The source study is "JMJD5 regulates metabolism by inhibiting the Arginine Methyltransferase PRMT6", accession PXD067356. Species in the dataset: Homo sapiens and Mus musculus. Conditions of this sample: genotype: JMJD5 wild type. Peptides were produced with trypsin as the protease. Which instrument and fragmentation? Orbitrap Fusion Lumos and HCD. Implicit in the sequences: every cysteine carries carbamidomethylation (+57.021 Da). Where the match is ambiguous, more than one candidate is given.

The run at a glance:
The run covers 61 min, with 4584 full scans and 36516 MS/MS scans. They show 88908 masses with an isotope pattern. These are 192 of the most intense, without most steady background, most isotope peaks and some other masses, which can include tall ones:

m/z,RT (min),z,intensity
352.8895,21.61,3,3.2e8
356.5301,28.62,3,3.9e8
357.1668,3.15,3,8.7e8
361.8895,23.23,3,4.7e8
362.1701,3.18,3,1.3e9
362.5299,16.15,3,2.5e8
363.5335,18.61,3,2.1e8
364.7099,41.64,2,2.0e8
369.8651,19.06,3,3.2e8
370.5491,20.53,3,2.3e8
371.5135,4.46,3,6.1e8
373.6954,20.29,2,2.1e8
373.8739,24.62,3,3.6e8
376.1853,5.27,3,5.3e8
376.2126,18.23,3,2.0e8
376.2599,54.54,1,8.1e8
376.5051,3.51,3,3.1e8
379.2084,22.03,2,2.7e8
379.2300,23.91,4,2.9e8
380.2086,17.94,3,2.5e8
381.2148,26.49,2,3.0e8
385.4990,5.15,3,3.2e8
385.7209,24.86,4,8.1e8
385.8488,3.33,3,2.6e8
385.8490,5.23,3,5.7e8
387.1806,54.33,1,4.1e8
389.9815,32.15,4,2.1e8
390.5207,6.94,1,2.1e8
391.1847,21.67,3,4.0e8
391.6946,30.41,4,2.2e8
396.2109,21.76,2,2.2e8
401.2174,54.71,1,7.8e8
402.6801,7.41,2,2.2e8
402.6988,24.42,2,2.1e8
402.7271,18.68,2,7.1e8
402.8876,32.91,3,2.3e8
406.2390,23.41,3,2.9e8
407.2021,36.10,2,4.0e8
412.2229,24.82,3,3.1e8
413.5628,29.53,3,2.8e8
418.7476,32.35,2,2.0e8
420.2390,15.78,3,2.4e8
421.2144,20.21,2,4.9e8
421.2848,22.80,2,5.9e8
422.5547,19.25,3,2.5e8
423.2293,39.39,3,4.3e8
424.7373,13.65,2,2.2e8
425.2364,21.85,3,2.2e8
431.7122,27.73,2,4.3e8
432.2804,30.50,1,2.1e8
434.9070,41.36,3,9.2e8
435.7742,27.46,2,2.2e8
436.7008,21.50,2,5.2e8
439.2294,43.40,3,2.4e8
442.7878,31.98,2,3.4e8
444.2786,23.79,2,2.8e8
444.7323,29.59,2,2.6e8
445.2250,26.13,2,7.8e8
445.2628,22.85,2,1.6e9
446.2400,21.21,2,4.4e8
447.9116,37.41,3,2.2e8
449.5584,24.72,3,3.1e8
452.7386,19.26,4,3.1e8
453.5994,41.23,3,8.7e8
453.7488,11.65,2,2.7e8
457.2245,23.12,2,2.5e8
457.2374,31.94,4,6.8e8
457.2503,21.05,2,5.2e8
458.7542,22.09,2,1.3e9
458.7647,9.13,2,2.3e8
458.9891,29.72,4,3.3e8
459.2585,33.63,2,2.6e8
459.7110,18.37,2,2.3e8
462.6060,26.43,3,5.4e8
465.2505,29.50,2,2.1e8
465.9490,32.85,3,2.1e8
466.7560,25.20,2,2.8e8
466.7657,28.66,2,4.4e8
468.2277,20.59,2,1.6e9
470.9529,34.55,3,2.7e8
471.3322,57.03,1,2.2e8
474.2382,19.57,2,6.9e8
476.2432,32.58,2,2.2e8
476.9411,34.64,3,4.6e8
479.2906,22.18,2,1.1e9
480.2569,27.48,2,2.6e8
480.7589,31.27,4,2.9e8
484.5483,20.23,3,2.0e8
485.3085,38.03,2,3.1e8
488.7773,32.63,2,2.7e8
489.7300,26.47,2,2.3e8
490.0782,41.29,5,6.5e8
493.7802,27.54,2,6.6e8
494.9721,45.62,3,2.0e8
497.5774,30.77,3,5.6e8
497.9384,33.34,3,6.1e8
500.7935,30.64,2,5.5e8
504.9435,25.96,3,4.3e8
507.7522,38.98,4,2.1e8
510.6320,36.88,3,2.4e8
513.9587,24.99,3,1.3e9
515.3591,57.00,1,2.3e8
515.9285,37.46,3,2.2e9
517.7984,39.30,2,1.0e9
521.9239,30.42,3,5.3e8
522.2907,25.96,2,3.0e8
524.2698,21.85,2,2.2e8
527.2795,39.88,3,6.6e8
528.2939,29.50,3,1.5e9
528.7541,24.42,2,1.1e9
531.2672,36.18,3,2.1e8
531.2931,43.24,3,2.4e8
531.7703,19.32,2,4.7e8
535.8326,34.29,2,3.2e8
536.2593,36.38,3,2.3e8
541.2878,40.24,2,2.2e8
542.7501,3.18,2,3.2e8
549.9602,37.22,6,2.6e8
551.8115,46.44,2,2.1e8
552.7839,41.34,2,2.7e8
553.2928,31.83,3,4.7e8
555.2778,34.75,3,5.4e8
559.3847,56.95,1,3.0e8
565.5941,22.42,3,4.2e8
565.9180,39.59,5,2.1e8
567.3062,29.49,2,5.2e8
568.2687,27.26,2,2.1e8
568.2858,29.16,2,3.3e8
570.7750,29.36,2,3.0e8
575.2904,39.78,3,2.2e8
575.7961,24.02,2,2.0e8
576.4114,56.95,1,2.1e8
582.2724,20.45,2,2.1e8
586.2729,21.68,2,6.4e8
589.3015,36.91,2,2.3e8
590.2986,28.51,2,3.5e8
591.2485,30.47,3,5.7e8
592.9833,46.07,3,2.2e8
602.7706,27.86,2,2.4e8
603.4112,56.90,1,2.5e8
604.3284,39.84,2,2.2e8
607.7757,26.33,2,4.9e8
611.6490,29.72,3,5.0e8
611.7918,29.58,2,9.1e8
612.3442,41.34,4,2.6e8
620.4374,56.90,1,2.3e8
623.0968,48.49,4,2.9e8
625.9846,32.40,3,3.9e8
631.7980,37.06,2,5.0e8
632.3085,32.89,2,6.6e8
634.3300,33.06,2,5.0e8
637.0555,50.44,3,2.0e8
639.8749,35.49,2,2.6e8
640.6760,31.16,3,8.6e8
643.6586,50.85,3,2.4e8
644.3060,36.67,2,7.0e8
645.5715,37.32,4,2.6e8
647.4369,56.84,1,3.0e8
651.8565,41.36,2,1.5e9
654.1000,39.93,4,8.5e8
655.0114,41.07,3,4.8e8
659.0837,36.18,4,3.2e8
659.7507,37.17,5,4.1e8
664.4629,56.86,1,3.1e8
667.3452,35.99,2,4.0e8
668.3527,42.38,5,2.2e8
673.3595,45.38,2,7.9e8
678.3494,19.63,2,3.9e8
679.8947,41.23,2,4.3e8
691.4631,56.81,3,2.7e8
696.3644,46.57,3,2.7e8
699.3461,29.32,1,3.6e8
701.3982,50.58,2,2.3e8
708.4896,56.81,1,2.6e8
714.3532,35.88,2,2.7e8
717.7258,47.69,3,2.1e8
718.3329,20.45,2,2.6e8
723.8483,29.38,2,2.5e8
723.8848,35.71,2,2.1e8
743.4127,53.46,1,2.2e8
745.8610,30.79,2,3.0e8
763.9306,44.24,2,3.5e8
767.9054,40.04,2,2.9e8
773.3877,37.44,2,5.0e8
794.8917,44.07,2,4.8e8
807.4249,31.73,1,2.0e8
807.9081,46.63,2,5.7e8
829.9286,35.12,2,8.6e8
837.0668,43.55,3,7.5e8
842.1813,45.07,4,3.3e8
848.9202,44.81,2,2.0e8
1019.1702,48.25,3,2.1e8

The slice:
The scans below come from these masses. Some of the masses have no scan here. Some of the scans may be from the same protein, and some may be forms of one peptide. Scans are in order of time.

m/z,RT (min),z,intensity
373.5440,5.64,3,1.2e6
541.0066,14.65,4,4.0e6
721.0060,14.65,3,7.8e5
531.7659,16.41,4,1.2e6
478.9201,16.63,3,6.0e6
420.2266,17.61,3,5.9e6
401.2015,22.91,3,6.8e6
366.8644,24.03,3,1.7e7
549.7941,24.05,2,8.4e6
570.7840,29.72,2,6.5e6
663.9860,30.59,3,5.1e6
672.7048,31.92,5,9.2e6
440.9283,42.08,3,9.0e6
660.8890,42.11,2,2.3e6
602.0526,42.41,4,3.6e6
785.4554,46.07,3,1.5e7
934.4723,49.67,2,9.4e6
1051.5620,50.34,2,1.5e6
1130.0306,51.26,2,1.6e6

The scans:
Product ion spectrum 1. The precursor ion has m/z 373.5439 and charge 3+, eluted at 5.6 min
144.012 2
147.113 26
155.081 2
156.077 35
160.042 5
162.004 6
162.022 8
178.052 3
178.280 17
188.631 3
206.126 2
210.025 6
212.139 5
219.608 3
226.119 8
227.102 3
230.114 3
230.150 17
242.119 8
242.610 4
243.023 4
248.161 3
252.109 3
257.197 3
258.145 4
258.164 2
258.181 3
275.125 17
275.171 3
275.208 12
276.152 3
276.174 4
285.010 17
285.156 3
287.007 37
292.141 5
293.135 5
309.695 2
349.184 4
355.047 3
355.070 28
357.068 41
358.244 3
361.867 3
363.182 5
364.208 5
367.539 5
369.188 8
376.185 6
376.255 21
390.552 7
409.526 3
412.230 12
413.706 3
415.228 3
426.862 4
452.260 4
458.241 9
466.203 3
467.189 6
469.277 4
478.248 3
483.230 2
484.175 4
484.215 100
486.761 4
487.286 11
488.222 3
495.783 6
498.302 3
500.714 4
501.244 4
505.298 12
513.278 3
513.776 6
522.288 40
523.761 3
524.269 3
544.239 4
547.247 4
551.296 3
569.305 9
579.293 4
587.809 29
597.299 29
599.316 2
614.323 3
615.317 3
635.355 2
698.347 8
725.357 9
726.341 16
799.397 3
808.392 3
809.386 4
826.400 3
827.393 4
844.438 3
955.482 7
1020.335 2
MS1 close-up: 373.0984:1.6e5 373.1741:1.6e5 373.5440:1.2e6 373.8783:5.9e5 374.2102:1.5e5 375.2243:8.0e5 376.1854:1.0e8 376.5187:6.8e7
ID: QTRDLETKK
Probability: 99%
Source protein: Plakophilin-2 (PKP2, Q99959)
Peak identities:
- 147.113: y1
- 188.631: y3^2
- 230.114: b2
- 242.119: b4-18^2
- 242.610: b4-17^2
- 257.197: y2-18
- 258.181: y2-17
- 275.208: y2
- 309.695: y5^2
- 358.244: y3-18
- 363.182: b6-18^2
- 367.539: p-18^3
- 369.188: b3-17
- 376.255: y3
- 413.706: b7-18^2
- 478.248: b8-17^2
- 483.230: b4-18
- 484.215: b4-17
- 486.761: b8^2
- 487.286: y4-18
- 495.783: y8^2
- 501.244: b4
- 505.298: y4
- 597.299: b5-17
- 614.323: b5
- 725.357: b6-18
- 726.341: b6-17
- 826.400: b7-18
- 827.393: b7-17
- 955.482: b8-17

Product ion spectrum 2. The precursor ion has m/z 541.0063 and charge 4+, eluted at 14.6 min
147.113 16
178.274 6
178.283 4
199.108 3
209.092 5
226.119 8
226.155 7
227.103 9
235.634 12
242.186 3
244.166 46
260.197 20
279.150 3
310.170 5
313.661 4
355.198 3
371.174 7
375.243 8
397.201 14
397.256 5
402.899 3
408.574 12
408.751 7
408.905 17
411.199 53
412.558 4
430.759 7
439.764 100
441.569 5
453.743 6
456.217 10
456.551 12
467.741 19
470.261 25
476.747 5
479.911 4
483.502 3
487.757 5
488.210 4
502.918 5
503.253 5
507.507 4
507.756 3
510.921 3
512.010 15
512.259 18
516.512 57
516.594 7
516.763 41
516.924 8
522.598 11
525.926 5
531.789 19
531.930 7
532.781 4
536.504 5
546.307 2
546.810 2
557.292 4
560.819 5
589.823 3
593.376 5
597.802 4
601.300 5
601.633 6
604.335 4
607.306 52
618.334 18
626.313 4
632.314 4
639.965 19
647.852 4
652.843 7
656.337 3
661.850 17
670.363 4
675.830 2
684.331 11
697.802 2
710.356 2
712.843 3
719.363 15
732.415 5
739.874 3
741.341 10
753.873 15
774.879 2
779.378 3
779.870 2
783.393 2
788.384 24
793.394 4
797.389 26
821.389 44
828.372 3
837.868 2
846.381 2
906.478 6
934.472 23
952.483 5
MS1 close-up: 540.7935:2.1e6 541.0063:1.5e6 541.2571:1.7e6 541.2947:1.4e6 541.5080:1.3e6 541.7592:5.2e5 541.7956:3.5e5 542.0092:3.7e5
ID: DKPRAAPRAQSGSDS[Phospho]SPEPK
Probability: 95%
Source protein: Serine/arginine repetitive matrix protein 2 (SRRM2, Q9UQ35)
Peak identities:
- 147.113: y1
- 226.119: b2-18
- 226.155: y2-18
- 227.103: b2-17
- 235.634: y4^2
- 244.166: y2
- 279.150: y5^2
- 313.661: y6-98^2
- 355.198: y3-18
- 371.174: y7-98^2
- 412.558: b12^3
- 441.569: b13^3
- 470.261: y4
- 479.911: b14^3
- 516.512: p-98^4
- 516.763: p-98^4 iso1
- 536.504: p-18^4
- 546.307: b10^2
- 546.810: b10^2 iso1
- 557.292: y5
- 589.823: b11^2
- 618.334: b12^2
- 626.313: y6-98
- 652.843: b13-18^2
- 661.850: b13^2
- 710.356: b14-18^2
- 712.843: y14-98^2
- 719.363: b14^2
- 741.341: y7-98
- 753.873: b15-98^2
- 797.389: b16-98^2
- 828.372: y8-98
- 837.868: b16-17^2
- 846.381: b16^2

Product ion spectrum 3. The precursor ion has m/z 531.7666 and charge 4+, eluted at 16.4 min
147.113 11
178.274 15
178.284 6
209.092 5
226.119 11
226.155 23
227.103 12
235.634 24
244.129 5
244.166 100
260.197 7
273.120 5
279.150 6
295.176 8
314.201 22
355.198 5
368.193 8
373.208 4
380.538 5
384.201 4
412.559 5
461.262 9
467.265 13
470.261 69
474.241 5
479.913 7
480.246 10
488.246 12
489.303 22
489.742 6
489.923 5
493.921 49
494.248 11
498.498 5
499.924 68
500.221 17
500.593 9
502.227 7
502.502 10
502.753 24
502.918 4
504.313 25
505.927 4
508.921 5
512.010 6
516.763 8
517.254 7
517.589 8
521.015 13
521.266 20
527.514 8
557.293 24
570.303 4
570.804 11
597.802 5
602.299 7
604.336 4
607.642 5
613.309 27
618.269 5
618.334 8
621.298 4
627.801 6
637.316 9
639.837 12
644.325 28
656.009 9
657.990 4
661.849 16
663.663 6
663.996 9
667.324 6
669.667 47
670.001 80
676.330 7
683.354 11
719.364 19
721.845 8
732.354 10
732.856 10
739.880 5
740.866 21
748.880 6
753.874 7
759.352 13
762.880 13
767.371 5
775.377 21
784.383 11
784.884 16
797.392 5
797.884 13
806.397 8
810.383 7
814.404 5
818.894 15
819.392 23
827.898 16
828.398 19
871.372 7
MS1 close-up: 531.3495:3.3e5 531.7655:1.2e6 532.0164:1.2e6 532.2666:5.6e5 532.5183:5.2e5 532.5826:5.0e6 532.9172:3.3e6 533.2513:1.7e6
ID: unidentified

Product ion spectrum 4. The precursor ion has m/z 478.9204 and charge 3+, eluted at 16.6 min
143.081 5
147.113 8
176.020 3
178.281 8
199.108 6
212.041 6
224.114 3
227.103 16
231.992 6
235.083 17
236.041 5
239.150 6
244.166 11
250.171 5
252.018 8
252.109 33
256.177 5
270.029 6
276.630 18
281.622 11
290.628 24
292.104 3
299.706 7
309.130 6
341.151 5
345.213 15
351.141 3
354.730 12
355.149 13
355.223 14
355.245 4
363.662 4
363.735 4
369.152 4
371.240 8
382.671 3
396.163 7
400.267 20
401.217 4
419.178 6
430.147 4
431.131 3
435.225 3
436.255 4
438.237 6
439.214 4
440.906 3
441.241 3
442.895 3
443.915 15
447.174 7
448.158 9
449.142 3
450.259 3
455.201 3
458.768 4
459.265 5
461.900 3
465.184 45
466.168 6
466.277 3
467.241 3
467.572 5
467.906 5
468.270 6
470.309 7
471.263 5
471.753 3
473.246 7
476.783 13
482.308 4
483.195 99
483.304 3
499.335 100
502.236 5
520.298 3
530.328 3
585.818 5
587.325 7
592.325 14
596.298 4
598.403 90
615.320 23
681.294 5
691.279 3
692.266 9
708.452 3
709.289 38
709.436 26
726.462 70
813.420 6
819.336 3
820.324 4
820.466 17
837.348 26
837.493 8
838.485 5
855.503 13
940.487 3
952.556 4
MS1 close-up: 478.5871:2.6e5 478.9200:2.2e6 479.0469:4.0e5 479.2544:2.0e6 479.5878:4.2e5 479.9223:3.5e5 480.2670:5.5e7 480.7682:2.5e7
ID: NHGSSPEQVVRPK
Probability: 99%
Source protein: E3 ubiquitin-protein ligase Praja-2 (PJA2, O43164)
Peak identities:
- 147.113: y1
- 199.108: internal PE-28
- 224.114: a2
- 227.103: internal PE
- 235.083: b2-17
- 244.166: y2
- 250.171: y4^2
- 252.109: b2
- 256.177: internal VR
- 281.622: b6-18^2
- 290.628: b6^2
- 292.104: b3-17
- 299.706: y5^2
- 309.130: b3
- 355.149: b7^2
- 355.223: y6-17^2
- 355.245: internal VVR
- 363.735: y6^2
- 369.152: internal HGSS
- 396.163: b4
- 400.267: y3
- 419.178: b8^2
- 440.906: y12^3
- 441.241: y12^3 iso1
- 455.201: a5
- 465.184: b5-18
- 466.168: b5-17
- 468.270: y8-17^2
- 473.246: p-17^3
- 476.783: y8^2
- 482.308: y4-17
- 483.195: b5
- 483.304: internal QVVR
- 499.335: y4
- 520.298: y9^2
- 592.325: y11^2
- 596.298: b11^2
- 598.403: y5
- 681.294: a7
- 691.279: b7-18
- 692.266: b7-17
- 709.289: b7
- 709.436: y6-17
- 726.462: y6
- 819.336: b8-18
- 820.324: b8-17
- 837.348: b8
- 837.493: y7-18
- 838.485: y7-17
- 855.503: y7
- 952.556: y8

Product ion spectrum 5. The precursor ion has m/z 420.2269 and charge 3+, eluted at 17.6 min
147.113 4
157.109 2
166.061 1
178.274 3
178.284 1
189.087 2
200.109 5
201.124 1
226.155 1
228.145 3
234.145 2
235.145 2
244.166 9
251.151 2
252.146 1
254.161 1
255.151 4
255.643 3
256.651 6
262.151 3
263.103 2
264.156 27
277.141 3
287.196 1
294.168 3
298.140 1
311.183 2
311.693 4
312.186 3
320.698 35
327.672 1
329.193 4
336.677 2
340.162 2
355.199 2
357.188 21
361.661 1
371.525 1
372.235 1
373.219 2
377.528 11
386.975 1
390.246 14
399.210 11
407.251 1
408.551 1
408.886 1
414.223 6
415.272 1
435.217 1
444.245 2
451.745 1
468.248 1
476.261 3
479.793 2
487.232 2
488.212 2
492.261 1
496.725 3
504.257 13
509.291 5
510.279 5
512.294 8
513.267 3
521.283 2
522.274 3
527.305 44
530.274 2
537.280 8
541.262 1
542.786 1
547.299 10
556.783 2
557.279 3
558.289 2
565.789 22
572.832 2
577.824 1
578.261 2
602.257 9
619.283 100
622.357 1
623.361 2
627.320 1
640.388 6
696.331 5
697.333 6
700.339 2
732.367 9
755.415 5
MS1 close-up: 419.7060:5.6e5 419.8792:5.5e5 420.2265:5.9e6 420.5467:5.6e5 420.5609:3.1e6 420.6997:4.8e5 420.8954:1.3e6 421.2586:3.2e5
ID: RAEFDIHRSK
Probability: 99%
Source protein: GATOR2 complex protein MIOS (MIOS, Q9NXC5)
Peak identities:
- 147.113: y1
- 228.145: b2
- 234.145: y2
- 251.151: internal IH
- 255.151: y4-18^2
- 255.643: y4-17^2
- 263.103: internal FD
- 264.156: y4^2
- 294.168: internal HR
- 311.693: y5-18^2
- 312.186: y5-17^2
- 320.698: y5^2
- 329.193: a3
- 340.162: b3-17
- 357.188: b3
- 372.235: y3-18
- 373.219: y3-17
- 390.246: y3
- 407.251: internal IHR
- 414.223: p-18^3
- 435.217: b7^2
- 451.745: y7^2
- 476.261: a4
- 487.232: b4-17
- 504.257: b4
- 509.291: y4-18
- 510.279: y4-17
- 513.267: b8^2
- 527.305: y4
- 556.783: b9^2
- 602.257: b5-17
- 619.283: b5
- 623.361: y5-17
- 640.388: y5
- 732.367: b6
- 755.415: y6
Likely co-fragmented peptide: GPRPEYNAEPK (3+), giving y2 244.166, b3 311.183, y4 444.245, b5 537.280, y5 558.289, b6 700.339

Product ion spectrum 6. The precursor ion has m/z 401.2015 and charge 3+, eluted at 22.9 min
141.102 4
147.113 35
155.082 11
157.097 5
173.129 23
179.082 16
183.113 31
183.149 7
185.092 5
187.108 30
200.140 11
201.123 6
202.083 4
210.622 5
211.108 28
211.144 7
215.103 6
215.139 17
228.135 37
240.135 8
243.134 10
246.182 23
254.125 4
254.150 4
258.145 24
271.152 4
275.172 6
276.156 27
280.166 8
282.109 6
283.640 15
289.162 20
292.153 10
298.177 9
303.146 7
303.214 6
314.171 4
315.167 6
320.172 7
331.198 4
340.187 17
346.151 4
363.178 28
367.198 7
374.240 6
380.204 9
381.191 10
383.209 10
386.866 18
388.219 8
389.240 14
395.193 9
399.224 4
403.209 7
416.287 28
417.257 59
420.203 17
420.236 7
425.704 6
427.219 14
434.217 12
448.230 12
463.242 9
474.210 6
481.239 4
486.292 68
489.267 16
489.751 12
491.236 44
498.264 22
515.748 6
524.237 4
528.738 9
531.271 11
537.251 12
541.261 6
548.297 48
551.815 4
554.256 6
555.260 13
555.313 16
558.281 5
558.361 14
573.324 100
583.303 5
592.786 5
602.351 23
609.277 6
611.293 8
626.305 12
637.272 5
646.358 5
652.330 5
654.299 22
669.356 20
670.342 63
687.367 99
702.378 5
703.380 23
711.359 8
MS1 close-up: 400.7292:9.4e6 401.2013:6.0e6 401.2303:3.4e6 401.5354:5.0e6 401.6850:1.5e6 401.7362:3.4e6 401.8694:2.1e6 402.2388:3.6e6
ID: [Carbamyl]-YRQYMNRK
Probability: 85%
Source protein: U4/U6.U5 small nuclear ribonucleoprotein 27 kDa protein (SNRNP27, Q8WVK2)
Peak identities:
- 147.113: y1
- 179.082: a1
- 303.214: y2
- 346.151: b2-17
- 363.178: b2
- 417.257: y3
- 448.230: internal RQY
- 463.242: a3
- 474.210: b3-17
- 489.751: y7-17^2
- 491.236: b3
- 498.264: y7^2
- 531.271: y4-17
- 548.297: y4
- 626.305: a4
- 637.272: b4-17
- 654.299: b4
- 711.359: y5

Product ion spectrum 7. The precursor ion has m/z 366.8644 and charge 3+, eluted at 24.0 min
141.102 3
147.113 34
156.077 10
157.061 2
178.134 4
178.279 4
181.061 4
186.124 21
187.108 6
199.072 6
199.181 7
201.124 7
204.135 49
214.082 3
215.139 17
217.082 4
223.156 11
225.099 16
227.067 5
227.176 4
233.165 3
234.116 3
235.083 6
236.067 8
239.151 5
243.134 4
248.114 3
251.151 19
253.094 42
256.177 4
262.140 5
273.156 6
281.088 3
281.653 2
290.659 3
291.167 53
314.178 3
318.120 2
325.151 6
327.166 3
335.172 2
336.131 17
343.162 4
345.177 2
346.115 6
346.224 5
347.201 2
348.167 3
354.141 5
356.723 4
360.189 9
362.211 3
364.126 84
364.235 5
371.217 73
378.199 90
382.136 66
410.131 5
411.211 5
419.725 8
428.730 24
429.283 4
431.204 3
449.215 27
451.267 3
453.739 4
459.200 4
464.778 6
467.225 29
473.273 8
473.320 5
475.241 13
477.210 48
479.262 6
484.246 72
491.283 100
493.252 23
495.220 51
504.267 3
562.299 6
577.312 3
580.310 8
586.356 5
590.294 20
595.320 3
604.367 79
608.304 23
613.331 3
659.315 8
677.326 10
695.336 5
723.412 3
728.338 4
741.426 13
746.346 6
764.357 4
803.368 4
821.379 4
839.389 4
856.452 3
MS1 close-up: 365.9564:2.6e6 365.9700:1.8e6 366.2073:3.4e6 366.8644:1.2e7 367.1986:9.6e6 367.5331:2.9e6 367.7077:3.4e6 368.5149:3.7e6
ID: IEDHLLSSGK
Probability: 99%
Source protein: Tumor necrosis factor receptor superfamily member 10B (TNFRSF10B, O14763)
Peak identities:
- 147.113: y1
- 186.124: y2-18
- 187.108: y2-17
- 199.181: internal LL-28
- 201.124: internal LS
- 204.135: y2
- 215.139: a2
- 223.156: internal HL-28
- 225.099: internal DH-28
- 227.176: internal LL
- 243.134: b2
- 248.114: b4^2
- 251.151: internal HL
- 253.094: internal DH
- 273.156: y3-18
- 291.167: y3
- 345.177: internal LSSG
- 360.189: y4-18
- 362.211: y7-18^2
- 364.126: internal EDH-18
- 364.235: internal HLL
- 371.217: y7^2
- 378.199: y4
- 382.136: internal EDH
- 419.725: y8-18^2
- 428.730: y8^2
- 451.267: internal HLLS
- 467.225: a4
- 473.273: y5-18
- 477.210: b4-18
- 479.262: internal DHLL
- 484.246: y9-18^2
- 491.283: y5
- 493.252: y9^2
- 495.220: b4
- 580.310: a5
- 586.356: y6-18
- 590.294: b5-18
- 604.367: y6
- 608.304: b5
- 723.412: y7-18
- 741.426: y7
- 856.452: y8

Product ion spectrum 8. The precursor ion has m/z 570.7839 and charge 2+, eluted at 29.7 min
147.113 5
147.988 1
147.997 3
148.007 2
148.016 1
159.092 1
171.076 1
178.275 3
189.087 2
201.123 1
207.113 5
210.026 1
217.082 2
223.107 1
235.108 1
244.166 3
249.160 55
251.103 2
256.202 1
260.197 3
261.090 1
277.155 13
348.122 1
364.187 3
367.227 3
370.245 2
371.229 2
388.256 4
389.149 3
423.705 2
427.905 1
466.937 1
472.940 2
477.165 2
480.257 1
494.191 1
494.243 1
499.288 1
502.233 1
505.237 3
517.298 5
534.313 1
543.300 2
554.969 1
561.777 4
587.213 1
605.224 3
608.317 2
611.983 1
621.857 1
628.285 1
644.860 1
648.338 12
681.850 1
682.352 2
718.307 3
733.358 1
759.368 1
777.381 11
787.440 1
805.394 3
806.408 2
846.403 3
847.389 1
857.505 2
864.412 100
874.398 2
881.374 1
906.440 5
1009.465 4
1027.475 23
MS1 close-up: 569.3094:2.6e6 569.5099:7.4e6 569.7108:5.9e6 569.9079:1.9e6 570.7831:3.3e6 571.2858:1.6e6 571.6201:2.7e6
ID: LYSEMEQLK
Probability: 99%
Source protein: SHC SH2 domain-binding protein 1 (SHCBP1, Q8NEM2)
Peak identities:
- 147.113: y1
- 189.087: internal SE-28
- 217.082: internal SE
- 223.107: internal YS-28
- 249.160: a2
- 251.103: internal YS
- 260.197: y2
- 261.090: internal EM
- 277.155: b2
- 348.122: internal SEM
- 364.187: b3
- 370.245: y3-18
- 371.229: y3-17
- 388.256: y3
- 389.149: internal MEQ
- 423.705: y7-18^2
- 477.165: internal SEME
- 499.288: y4-18
- 502.233: internal MEQL
- 505.237: y8-18^2
- 517.298: y4
- 561.777: p-18^2
- 648.338: y5
- 759.368: y6-18
- 777.381: y6
- 846.403: y7-18
- 847.389: y7-17
- 864.412: y7
- 881.374: b7
- 1009.465: y8-18
- 1027.475: y8

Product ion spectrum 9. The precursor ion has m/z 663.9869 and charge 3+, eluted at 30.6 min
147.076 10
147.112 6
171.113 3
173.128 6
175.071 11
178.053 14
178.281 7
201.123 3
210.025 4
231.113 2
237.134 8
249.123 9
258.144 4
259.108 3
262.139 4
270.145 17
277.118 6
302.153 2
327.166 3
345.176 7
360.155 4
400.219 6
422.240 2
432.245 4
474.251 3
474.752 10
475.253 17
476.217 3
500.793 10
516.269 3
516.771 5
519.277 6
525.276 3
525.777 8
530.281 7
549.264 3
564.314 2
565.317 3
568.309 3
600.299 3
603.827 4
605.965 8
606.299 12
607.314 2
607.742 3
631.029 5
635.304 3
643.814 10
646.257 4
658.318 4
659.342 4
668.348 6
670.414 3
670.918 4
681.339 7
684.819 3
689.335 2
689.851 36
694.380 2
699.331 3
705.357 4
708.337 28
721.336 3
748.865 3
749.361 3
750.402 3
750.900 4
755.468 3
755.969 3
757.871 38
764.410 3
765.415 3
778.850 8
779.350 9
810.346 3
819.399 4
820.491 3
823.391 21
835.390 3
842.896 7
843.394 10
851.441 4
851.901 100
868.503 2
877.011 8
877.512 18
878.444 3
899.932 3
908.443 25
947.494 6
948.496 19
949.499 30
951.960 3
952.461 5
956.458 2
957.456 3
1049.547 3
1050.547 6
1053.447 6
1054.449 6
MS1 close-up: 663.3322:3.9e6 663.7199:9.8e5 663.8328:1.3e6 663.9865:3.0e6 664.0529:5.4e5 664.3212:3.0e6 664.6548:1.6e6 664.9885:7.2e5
ID: SSLGMVESSRHNWSGLDK
Probability: 99%
Source protein: GATOR2 complex protein MIOS (MIOS, Q9NXC5)
Peak identities:
- 147.076: a2
- 147.112: y1
- 171.113: internal LG
- 173.128: internal SL-28
- 175.071: b2
- 201.123: internal SL
- 258.144: internal SLG
- 262.139: y2
- 270.145: b3-18
- 302.153: internal LGM
- 327.166: b4-18
- 345.176: b4
- 432.245: y4
- 476.217: b5
- 519.277: y5
- 600.299: y10^2
- 605.965: y16^3
- 606.299: y16^3 iso1
- 635.304: y11-17^2
- 643.814: y11^2
- 699.331: y12-18^2
- 705.357: y6
- 708.337: y12^2
- 748.865: y13-18^2
- 749.361: y13-17^2
- 757.871: y13^2
- 819.399: y7
- 823.391: y14^2
- 842.896: y15-18^2
- 843.394: y15-17^2
- 851.901: y15^2
- 899.932: y16-17^2
- 908.443: y16^2
- 951.960: y17^2
- 952.461: y17^2 iso1
- 956.458: y8

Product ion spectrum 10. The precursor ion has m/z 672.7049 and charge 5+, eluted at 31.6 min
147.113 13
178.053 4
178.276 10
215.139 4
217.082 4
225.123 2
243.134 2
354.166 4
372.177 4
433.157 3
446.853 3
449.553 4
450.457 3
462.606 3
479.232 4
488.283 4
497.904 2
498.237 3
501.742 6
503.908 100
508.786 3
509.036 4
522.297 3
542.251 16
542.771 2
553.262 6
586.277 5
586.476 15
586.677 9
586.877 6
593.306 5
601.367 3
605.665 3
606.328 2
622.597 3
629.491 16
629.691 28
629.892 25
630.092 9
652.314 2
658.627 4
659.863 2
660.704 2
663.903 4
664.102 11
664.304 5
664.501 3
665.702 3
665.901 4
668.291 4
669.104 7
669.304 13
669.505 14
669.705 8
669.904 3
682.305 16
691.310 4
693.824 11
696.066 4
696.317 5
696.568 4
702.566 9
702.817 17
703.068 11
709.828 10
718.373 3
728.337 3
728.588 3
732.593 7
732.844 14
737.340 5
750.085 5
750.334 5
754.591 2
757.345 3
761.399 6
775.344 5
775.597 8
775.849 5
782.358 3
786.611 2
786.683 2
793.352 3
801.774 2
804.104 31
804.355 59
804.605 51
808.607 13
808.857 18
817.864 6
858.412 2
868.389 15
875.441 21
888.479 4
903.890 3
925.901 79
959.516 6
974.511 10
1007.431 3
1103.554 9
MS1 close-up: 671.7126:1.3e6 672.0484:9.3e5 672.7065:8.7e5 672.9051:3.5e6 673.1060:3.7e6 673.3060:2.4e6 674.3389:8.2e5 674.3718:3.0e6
ID: none found

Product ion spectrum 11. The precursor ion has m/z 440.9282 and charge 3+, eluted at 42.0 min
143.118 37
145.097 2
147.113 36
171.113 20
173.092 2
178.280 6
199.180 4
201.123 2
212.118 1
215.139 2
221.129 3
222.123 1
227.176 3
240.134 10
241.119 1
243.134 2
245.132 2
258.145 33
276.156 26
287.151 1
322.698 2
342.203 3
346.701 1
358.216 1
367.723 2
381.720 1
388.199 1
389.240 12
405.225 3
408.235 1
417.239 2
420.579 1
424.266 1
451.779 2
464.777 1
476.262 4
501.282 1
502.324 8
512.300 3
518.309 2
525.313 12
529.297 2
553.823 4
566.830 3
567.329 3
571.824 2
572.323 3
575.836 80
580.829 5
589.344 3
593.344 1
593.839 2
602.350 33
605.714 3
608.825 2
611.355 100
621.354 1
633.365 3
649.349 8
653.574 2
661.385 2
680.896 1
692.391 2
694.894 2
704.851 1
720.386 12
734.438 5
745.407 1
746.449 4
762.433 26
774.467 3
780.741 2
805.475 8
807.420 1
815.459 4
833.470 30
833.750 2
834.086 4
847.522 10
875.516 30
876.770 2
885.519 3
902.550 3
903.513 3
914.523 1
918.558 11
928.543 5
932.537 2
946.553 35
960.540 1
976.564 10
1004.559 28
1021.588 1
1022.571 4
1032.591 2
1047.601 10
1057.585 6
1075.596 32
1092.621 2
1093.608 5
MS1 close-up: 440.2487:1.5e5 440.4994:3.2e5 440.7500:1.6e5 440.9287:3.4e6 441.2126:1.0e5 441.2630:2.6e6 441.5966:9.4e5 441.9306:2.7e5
ID: VATFRLMLLEK
Probability: 99%
Source protein: Serine/arginine repetitive matrix protein 2 (SRRM2, Q9UQ35)
Peak identities:
- 143.118: a2
- 145.097: internal AT-28
- 147.113: y1
- 171.113: b2
- 173.092: internal AT
- 199.180: internal LL-28
- 215.139: internal LE-28
- 227.176: internal LL
- 243.134: internal LE
- 245.132: internal LM
- 258.145: y2-18
- 276.156: y2
- 358.216: internal LML
- 389.240: y3
- 405.225: internal TFR
- 451.779: y7^2
- 476.262: internal ATFR
- 502.324: y4
- 518.309: internal TFRL
- 525.313: y8^2
- 566.830: y9-18^2
- 567.329: y9-17^2
- 575.836: y9^2
- 602.350: y10-18^2
- 611.355: y10^2
- 633.365: y5
- 746.449: y6
- 885.519: y7-17
- 902.550: y7
- 914.523: b8-18
- 932.537: b8
- 1032.591: y8-17

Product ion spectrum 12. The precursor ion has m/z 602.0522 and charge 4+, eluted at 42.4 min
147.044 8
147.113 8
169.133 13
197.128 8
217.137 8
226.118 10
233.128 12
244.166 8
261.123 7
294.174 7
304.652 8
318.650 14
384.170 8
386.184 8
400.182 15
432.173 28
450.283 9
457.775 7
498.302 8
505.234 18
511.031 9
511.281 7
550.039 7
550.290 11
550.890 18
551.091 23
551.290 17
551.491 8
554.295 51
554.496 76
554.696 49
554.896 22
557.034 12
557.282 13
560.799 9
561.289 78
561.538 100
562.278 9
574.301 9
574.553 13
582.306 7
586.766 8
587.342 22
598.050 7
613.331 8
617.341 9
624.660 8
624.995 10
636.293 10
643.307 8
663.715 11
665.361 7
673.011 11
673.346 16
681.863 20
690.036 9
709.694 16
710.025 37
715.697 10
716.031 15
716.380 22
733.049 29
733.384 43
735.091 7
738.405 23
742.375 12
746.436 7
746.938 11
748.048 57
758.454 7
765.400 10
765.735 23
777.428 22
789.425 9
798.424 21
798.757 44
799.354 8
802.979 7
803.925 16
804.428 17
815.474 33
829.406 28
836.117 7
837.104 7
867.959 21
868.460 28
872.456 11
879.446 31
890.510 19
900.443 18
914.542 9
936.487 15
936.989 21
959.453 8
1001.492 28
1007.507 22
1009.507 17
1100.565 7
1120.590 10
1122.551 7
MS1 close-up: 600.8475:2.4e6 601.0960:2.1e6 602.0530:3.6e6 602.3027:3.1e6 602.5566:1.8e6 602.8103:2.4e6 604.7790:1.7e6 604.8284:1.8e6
ID: YPQCLHMLELLQYEHFRK
Probability: 99%
Source protein: Mediator of RNA polymerase II transcription subunit 31 (MED31, Q9Y3C7)
Peak identities:
- 147.113: y1
- 233.128: a2
- 261.123: b2
- 294.174: y4^2
- 400.182: b6^2
- 450.283: y3
- 560.799: y8^2
- 561.289: y17^4
- 561.538: y17^4 iso1
- 586.766: b9^2
- 587.342: y4
- 617.341: y9^2
- 636.293: internal PQCLH
- 643.307: b10^2
- 673.011: y15^3
- 673.346: y10-17^2
- 681.863: y10^2
- 715.697: y16^3
- 716.031: y16^3 iso1
- 716.380: y5
- 738.405: y11^2
- 748.048: y17^3
- 799.354: b6
- 803.925: y12^2
- 804.428: y12^2 iso1
- 872.456: y13^2
- 879.446: y6
- 1007.507: y7
- 1120.590: y8

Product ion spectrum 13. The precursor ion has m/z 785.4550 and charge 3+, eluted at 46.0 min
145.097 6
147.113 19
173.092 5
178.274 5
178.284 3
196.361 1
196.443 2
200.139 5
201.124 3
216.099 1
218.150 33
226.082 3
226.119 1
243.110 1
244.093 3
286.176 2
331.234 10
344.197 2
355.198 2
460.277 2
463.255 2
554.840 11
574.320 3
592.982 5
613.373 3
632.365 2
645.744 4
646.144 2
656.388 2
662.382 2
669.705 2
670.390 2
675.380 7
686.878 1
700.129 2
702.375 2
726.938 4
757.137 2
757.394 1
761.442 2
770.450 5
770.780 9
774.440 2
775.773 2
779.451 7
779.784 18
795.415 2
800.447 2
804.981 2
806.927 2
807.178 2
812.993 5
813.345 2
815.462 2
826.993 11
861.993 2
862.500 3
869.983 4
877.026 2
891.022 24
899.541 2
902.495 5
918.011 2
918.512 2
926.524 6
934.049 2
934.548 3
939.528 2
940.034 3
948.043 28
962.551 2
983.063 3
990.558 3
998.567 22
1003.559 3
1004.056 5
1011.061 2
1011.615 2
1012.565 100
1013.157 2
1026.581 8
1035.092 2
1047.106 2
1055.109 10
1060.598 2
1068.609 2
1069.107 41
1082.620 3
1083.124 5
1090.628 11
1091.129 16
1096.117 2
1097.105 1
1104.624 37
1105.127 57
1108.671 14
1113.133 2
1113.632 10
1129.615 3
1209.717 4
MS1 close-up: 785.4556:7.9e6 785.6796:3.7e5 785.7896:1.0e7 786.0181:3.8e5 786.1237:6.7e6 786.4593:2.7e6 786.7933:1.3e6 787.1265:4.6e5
ID: TAISLLRNLSRNLSLQNEIAK
Probability: 99%
Source protein: Plakophilin-2 (PKP2, Q99959)
Peak identities:
- 145.097: a2
- 147.113: y1
- 173.092: b2
- 200.139: y2-18
- 201.124: y2-17
- 216.099: internal NE-28
- 218.150: y2
- 226.082: internal NE-18
- 243.110: internal QN
- 244.093: internal NE
- 286.176: b3
- 331.234: y3
- 355.198: b4-18
- 460.277: y4
- 574.320: y5
- 613.373: b11^2
- 670.390: b12^2
- 686.878: y12^2
- 702.375: y6
- 726.938: b13^2
- 761.442: b14-18^2
- 770.450: b14^2
- 779.451: p-18^3
- 779.784: p-17^3
- 800.447: y14^2
- 815.462: y7
- 826.993: b15^2
- 869.983: y15-17^2
- 891.022: b16^2
- 902.495: y8
- 926.524: y16-17^2
- 939.528: b17-17^2
- 940.034: b17-17^2 iso1
- 948.043: b17^2
- 983.063: y17-17^2
- 1003.559: b18-18^2
- 1004.056: b18-17^2
- 1012.565: b18^2
- 1026.581: y18-17^2
- 1035.092: y18^2
- 1060.598: b19-17^2
- 1069.107: b19^2
- 1083.124: y19-17^2
- 1096.117: b20-17^2
- 1104.624: b20^2
- 1105.127: b20^2 iso1
- 1129.615: y10
Likely co-fragmented peptide: FTITPPTAQVVGVLK (2+), giving b4 463.255, y10 1011.615, y11 1108.671, y12 1209.717

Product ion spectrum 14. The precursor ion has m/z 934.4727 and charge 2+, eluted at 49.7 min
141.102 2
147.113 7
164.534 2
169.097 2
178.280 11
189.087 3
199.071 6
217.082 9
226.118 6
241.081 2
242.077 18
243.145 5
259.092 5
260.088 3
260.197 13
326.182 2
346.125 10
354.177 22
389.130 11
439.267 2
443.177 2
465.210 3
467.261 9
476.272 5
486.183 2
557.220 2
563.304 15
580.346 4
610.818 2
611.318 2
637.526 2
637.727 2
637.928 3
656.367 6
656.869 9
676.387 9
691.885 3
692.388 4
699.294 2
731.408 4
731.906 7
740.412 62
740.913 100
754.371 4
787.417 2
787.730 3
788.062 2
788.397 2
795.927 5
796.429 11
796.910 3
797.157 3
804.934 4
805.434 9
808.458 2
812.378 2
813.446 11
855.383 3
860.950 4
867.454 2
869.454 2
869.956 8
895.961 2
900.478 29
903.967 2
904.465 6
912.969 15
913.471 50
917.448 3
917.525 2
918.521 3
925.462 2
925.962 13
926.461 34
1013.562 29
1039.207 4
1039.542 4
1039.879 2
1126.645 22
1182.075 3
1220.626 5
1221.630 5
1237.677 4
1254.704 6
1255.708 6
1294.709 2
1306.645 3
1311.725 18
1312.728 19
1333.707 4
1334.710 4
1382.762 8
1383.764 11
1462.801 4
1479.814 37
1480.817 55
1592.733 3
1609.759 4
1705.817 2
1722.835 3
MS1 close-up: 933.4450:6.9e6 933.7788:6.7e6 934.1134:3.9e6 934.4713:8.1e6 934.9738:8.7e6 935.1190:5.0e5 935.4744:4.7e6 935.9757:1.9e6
ID: [Carbamyl]-SEEPAGQILSHLSSELK
Probability: 90%
Source protein: Serine/arginine repetitive matrix protein 2 (SRRM2, Q9UQ35)
Peak identities:
- 141.102: internal PA-28
- 147.113: y1
- 169.097: internal PA
- 189.087: internal SE-28
- 199.071: internal SE-18
- 217.082: internal SE
- 226.118: internal PAG
- 241.081: internal EE-18
- 242.077: b2-18
- 259.092: internal EE
- 260.088: b2
- 260.197: y2
- 354.177: internal PAGQ
- 389.130: b3
- 467.261: internal PAGQI
- 476.272: y4
- 486.183: b4
- 557.220: b5
- 563.304: y5
- 580.346: internal PAGQIL
- 656.367: y12^2
- 656.869: y12^2 iso1
- 676.387: y6
- 691.885: y13^2
- 692.388: y13^2 iso1
- 731.408: y14-18^2
- 740.412: y14^2
- 740.913: y14^2 iso1
- 795.927: y15-18^2
- 804.934: y15^2
- 813.446: y7
- 855.383: b8
- 869.454: y16^2
- 900.478: y8
- 925.462: p-18^2
- 925.962: p-17^2
- 1013.562: y9
- 1126.645: y10
- 1237.677: y11-17
- 1254.704: y11
- 1255.708: y11 iso1
- 1294.709: y12-17
- 1311.725: y12
- 1312.728: y12 iso1
- 1382.762: y13
- 1383.764: y13 iso1
- 1462.801: y14-17
- 1479.814: y14
- 1480.817: y14 iso1

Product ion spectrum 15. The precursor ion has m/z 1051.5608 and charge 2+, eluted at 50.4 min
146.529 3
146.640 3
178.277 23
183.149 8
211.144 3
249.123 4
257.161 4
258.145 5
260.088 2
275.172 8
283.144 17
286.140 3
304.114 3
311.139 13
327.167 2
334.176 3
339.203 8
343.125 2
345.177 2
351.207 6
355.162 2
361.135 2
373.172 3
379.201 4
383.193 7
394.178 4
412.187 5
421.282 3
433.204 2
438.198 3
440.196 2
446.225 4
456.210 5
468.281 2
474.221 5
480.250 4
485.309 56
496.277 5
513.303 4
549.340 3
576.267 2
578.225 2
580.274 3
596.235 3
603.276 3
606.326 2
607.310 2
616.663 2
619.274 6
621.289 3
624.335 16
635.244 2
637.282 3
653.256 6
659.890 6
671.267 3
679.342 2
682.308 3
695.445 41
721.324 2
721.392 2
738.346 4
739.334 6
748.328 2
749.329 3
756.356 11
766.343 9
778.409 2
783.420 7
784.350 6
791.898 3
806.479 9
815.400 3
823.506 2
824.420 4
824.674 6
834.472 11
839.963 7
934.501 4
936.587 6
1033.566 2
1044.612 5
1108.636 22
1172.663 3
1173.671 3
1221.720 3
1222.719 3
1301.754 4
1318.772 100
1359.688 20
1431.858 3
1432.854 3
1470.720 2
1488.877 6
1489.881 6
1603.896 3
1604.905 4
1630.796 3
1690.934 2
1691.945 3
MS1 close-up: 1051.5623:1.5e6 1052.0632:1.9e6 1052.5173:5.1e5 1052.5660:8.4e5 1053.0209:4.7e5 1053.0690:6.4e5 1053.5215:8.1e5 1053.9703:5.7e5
ID: YFTSDGLPIGDLQPLPIQK
Probability: 99%
Source protein: Mdm2-binding protein (MTBP, Q96DY7)
Peak identities:
- 183.149: internal LP-28
- 211.144: internal LP
- 249.123: internal FT
- 257.161: y2-18
- 258.145: y2-17
- 260.088: internal SDG
- 275.172: y2
- 283.144: a2
- 286.140: internal DGL
- 304.114: internal TSD
- 311.139: b2
- 339.203: internal LQP
- 361.135: internal TSDG
- 373.172: internal SDGL
- 383.193: internal DGLP
- 394.178: b3-18
- 412.187: b3
- 421.282: internal PLPI
- 468.281: y4-17
- 485.309: y4
- 496.277: internal PIGDL
- 549.340: internal PLPIQ
- 596.235: b5-18
- 624.335: internal PIGDLQ
- 653.256: b6-18
- 659.890: y12^2
- 671.267: b6
- 695.445: y6
- 756.356: a7
- 766.343: b7-18
- 784.350: b7
- 806.479: y7-17
- 823.506: y7
- 936.587: y8
- 1108.636: y10
- 1221.720: y11
- 1222.719: y11 iso1
- 1301.754: y12-17
- 1318.772: y12
- 1431.858: y13
- 1432.854: y13 iso1
- 1488.877: y14
- 1489.881: y14 iso1
- 1603.896: y15
- 1604.905: y15 iso1
- 1690.934: y16
- 1691.945: y16 iso1
Likely co-fragmented peptide: GMSLNLEPDNVGVVVFGNDK (2+), giving y4 433.204, y5 580.274, y6 679.342, y7 778.409, y9 934.501, y10 1033.566, y13 1359.688

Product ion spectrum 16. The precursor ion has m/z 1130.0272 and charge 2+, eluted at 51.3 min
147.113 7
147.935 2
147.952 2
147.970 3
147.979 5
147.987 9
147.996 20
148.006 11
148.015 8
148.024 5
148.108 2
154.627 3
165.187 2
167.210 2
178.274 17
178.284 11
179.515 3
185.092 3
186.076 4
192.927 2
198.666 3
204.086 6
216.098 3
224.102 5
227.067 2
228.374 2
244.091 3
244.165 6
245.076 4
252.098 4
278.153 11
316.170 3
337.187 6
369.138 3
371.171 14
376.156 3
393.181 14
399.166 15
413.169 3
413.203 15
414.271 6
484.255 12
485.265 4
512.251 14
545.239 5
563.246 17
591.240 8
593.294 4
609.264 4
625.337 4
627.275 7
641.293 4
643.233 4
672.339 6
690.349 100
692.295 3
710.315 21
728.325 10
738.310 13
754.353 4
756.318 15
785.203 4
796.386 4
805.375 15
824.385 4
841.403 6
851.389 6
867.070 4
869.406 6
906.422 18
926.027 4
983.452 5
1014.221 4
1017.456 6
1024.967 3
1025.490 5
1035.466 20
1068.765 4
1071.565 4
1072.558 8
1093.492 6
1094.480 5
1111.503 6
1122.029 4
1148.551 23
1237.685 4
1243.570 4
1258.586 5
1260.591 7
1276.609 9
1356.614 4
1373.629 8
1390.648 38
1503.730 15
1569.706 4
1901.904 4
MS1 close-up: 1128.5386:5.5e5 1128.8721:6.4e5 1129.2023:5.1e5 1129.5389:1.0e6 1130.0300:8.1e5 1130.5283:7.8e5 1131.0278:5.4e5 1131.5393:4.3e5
ID: EDLN[Ammonia-loss]GPFLNQLETDPSLDMK
Probability: 70%
Source protein: Serine/arginine repetitive matrix protein 2 (SRRM2, Q9UQ35), if the peptide is right
Peak identities:
- 147.113: y1
- 185.092: internal PS
- 227.067: b2-18
- 245.076: b2
- 252.098: internal N[Ammonia-loss]GP
- 278.153: y2
- 376.156: y3-17
- 393.181: y3
- 399.166: internal N[Ammonia-loss]GPF
- 413.203: internal DPSL
- 591.240: b6-18
- 593.294: y5
- 672.339: y6-18
- 690.349: y6
- 728.325: a7
- 738.310: b7-18
- 756.318: b7
- 805.375: y7
- 841.403: a8
- 851.389: b8-18
- 869.406: b8
- 906.422: y8
- 983.452: b9
- 1017.456: y9-18
- 1035.466: y9
- 1093.492: b10-18
- 1094.480: b10-17
- 1111.503: b10
- 1148.551: y10
- 1258.586: y11-18
- 1276.609: y11
- 1373.629: y12-17
- 1390.648: y12
- 1503.730: y13
- 1569.706: b14
- 1901.904: y17

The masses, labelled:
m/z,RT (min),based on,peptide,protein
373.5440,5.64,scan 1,QTRDLETKK,PKP2
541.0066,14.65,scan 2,DKPRAAPRAQSGSDS[Phospho]SPEPK,SRRM2
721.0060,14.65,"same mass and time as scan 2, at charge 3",DKPRAAPRAQSGSDS[Phospho]SPEPK,SRRM2
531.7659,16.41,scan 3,no label,-
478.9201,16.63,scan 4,NHGSSPEQVVRPK,PJA2
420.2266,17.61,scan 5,RAEFDIHRSK,MIOS
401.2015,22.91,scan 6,[Carbamyl]-YRQYMNRK,SNRNP27
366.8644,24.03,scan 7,IEDHLLSSGK,TNFRSF10B
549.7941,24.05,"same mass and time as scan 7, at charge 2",IEDHLLSSGK,TNFRSF10B
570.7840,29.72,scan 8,LYSEMEQLK,SHCBP1
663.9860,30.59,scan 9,SSLGMVESSRHNWSGLDK,MIOS
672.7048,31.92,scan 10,no label,-
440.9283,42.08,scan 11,VATFRLMLLEK,SRRM2
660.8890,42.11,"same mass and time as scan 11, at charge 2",VATFRLMLLEK,SRRM2
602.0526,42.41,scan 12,YPQCLHMLELLQYEHFRK,MED31
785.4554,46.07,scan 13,TAISLLRNLSRNLSLQNEIAK,PKP2
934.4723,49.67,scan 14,[Carbamyl]-SEEPAGQILSHLSSELK,SRRM2
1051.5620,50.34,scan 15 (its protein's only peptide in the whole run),YFTSDGLPIGDLQPLPIQK,MTBP (rests on one peptide)
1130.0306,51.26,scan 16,EDLN[Ammonia-loss]GPFLNQLETDPSLDMK (uncertain),"SRRM2, if the peptide is right"

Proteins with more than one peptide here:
- Scans 1 and 13: 2 peptides of Plakophilin-2 (PKP2, Q99959). These scans cover residues 448-456 and 748-768 of its 881 residues.
- Scans 2, 11 and 14: 3 peptides of Serine/arginine repetitive matrix protein 2 (SRRM2, Q9UQ35). These scans cover residues 91-101, 1245-1261 and 1606-1625 of its 2752 residues. Scan 16 may belong here too.
- Scans 5 and 9: 2 peptides of GATOR2 complex protein MIOS (MIOS, Q9NXC5). These scans cover residues 462-479 and 713-722 of its 875 residues.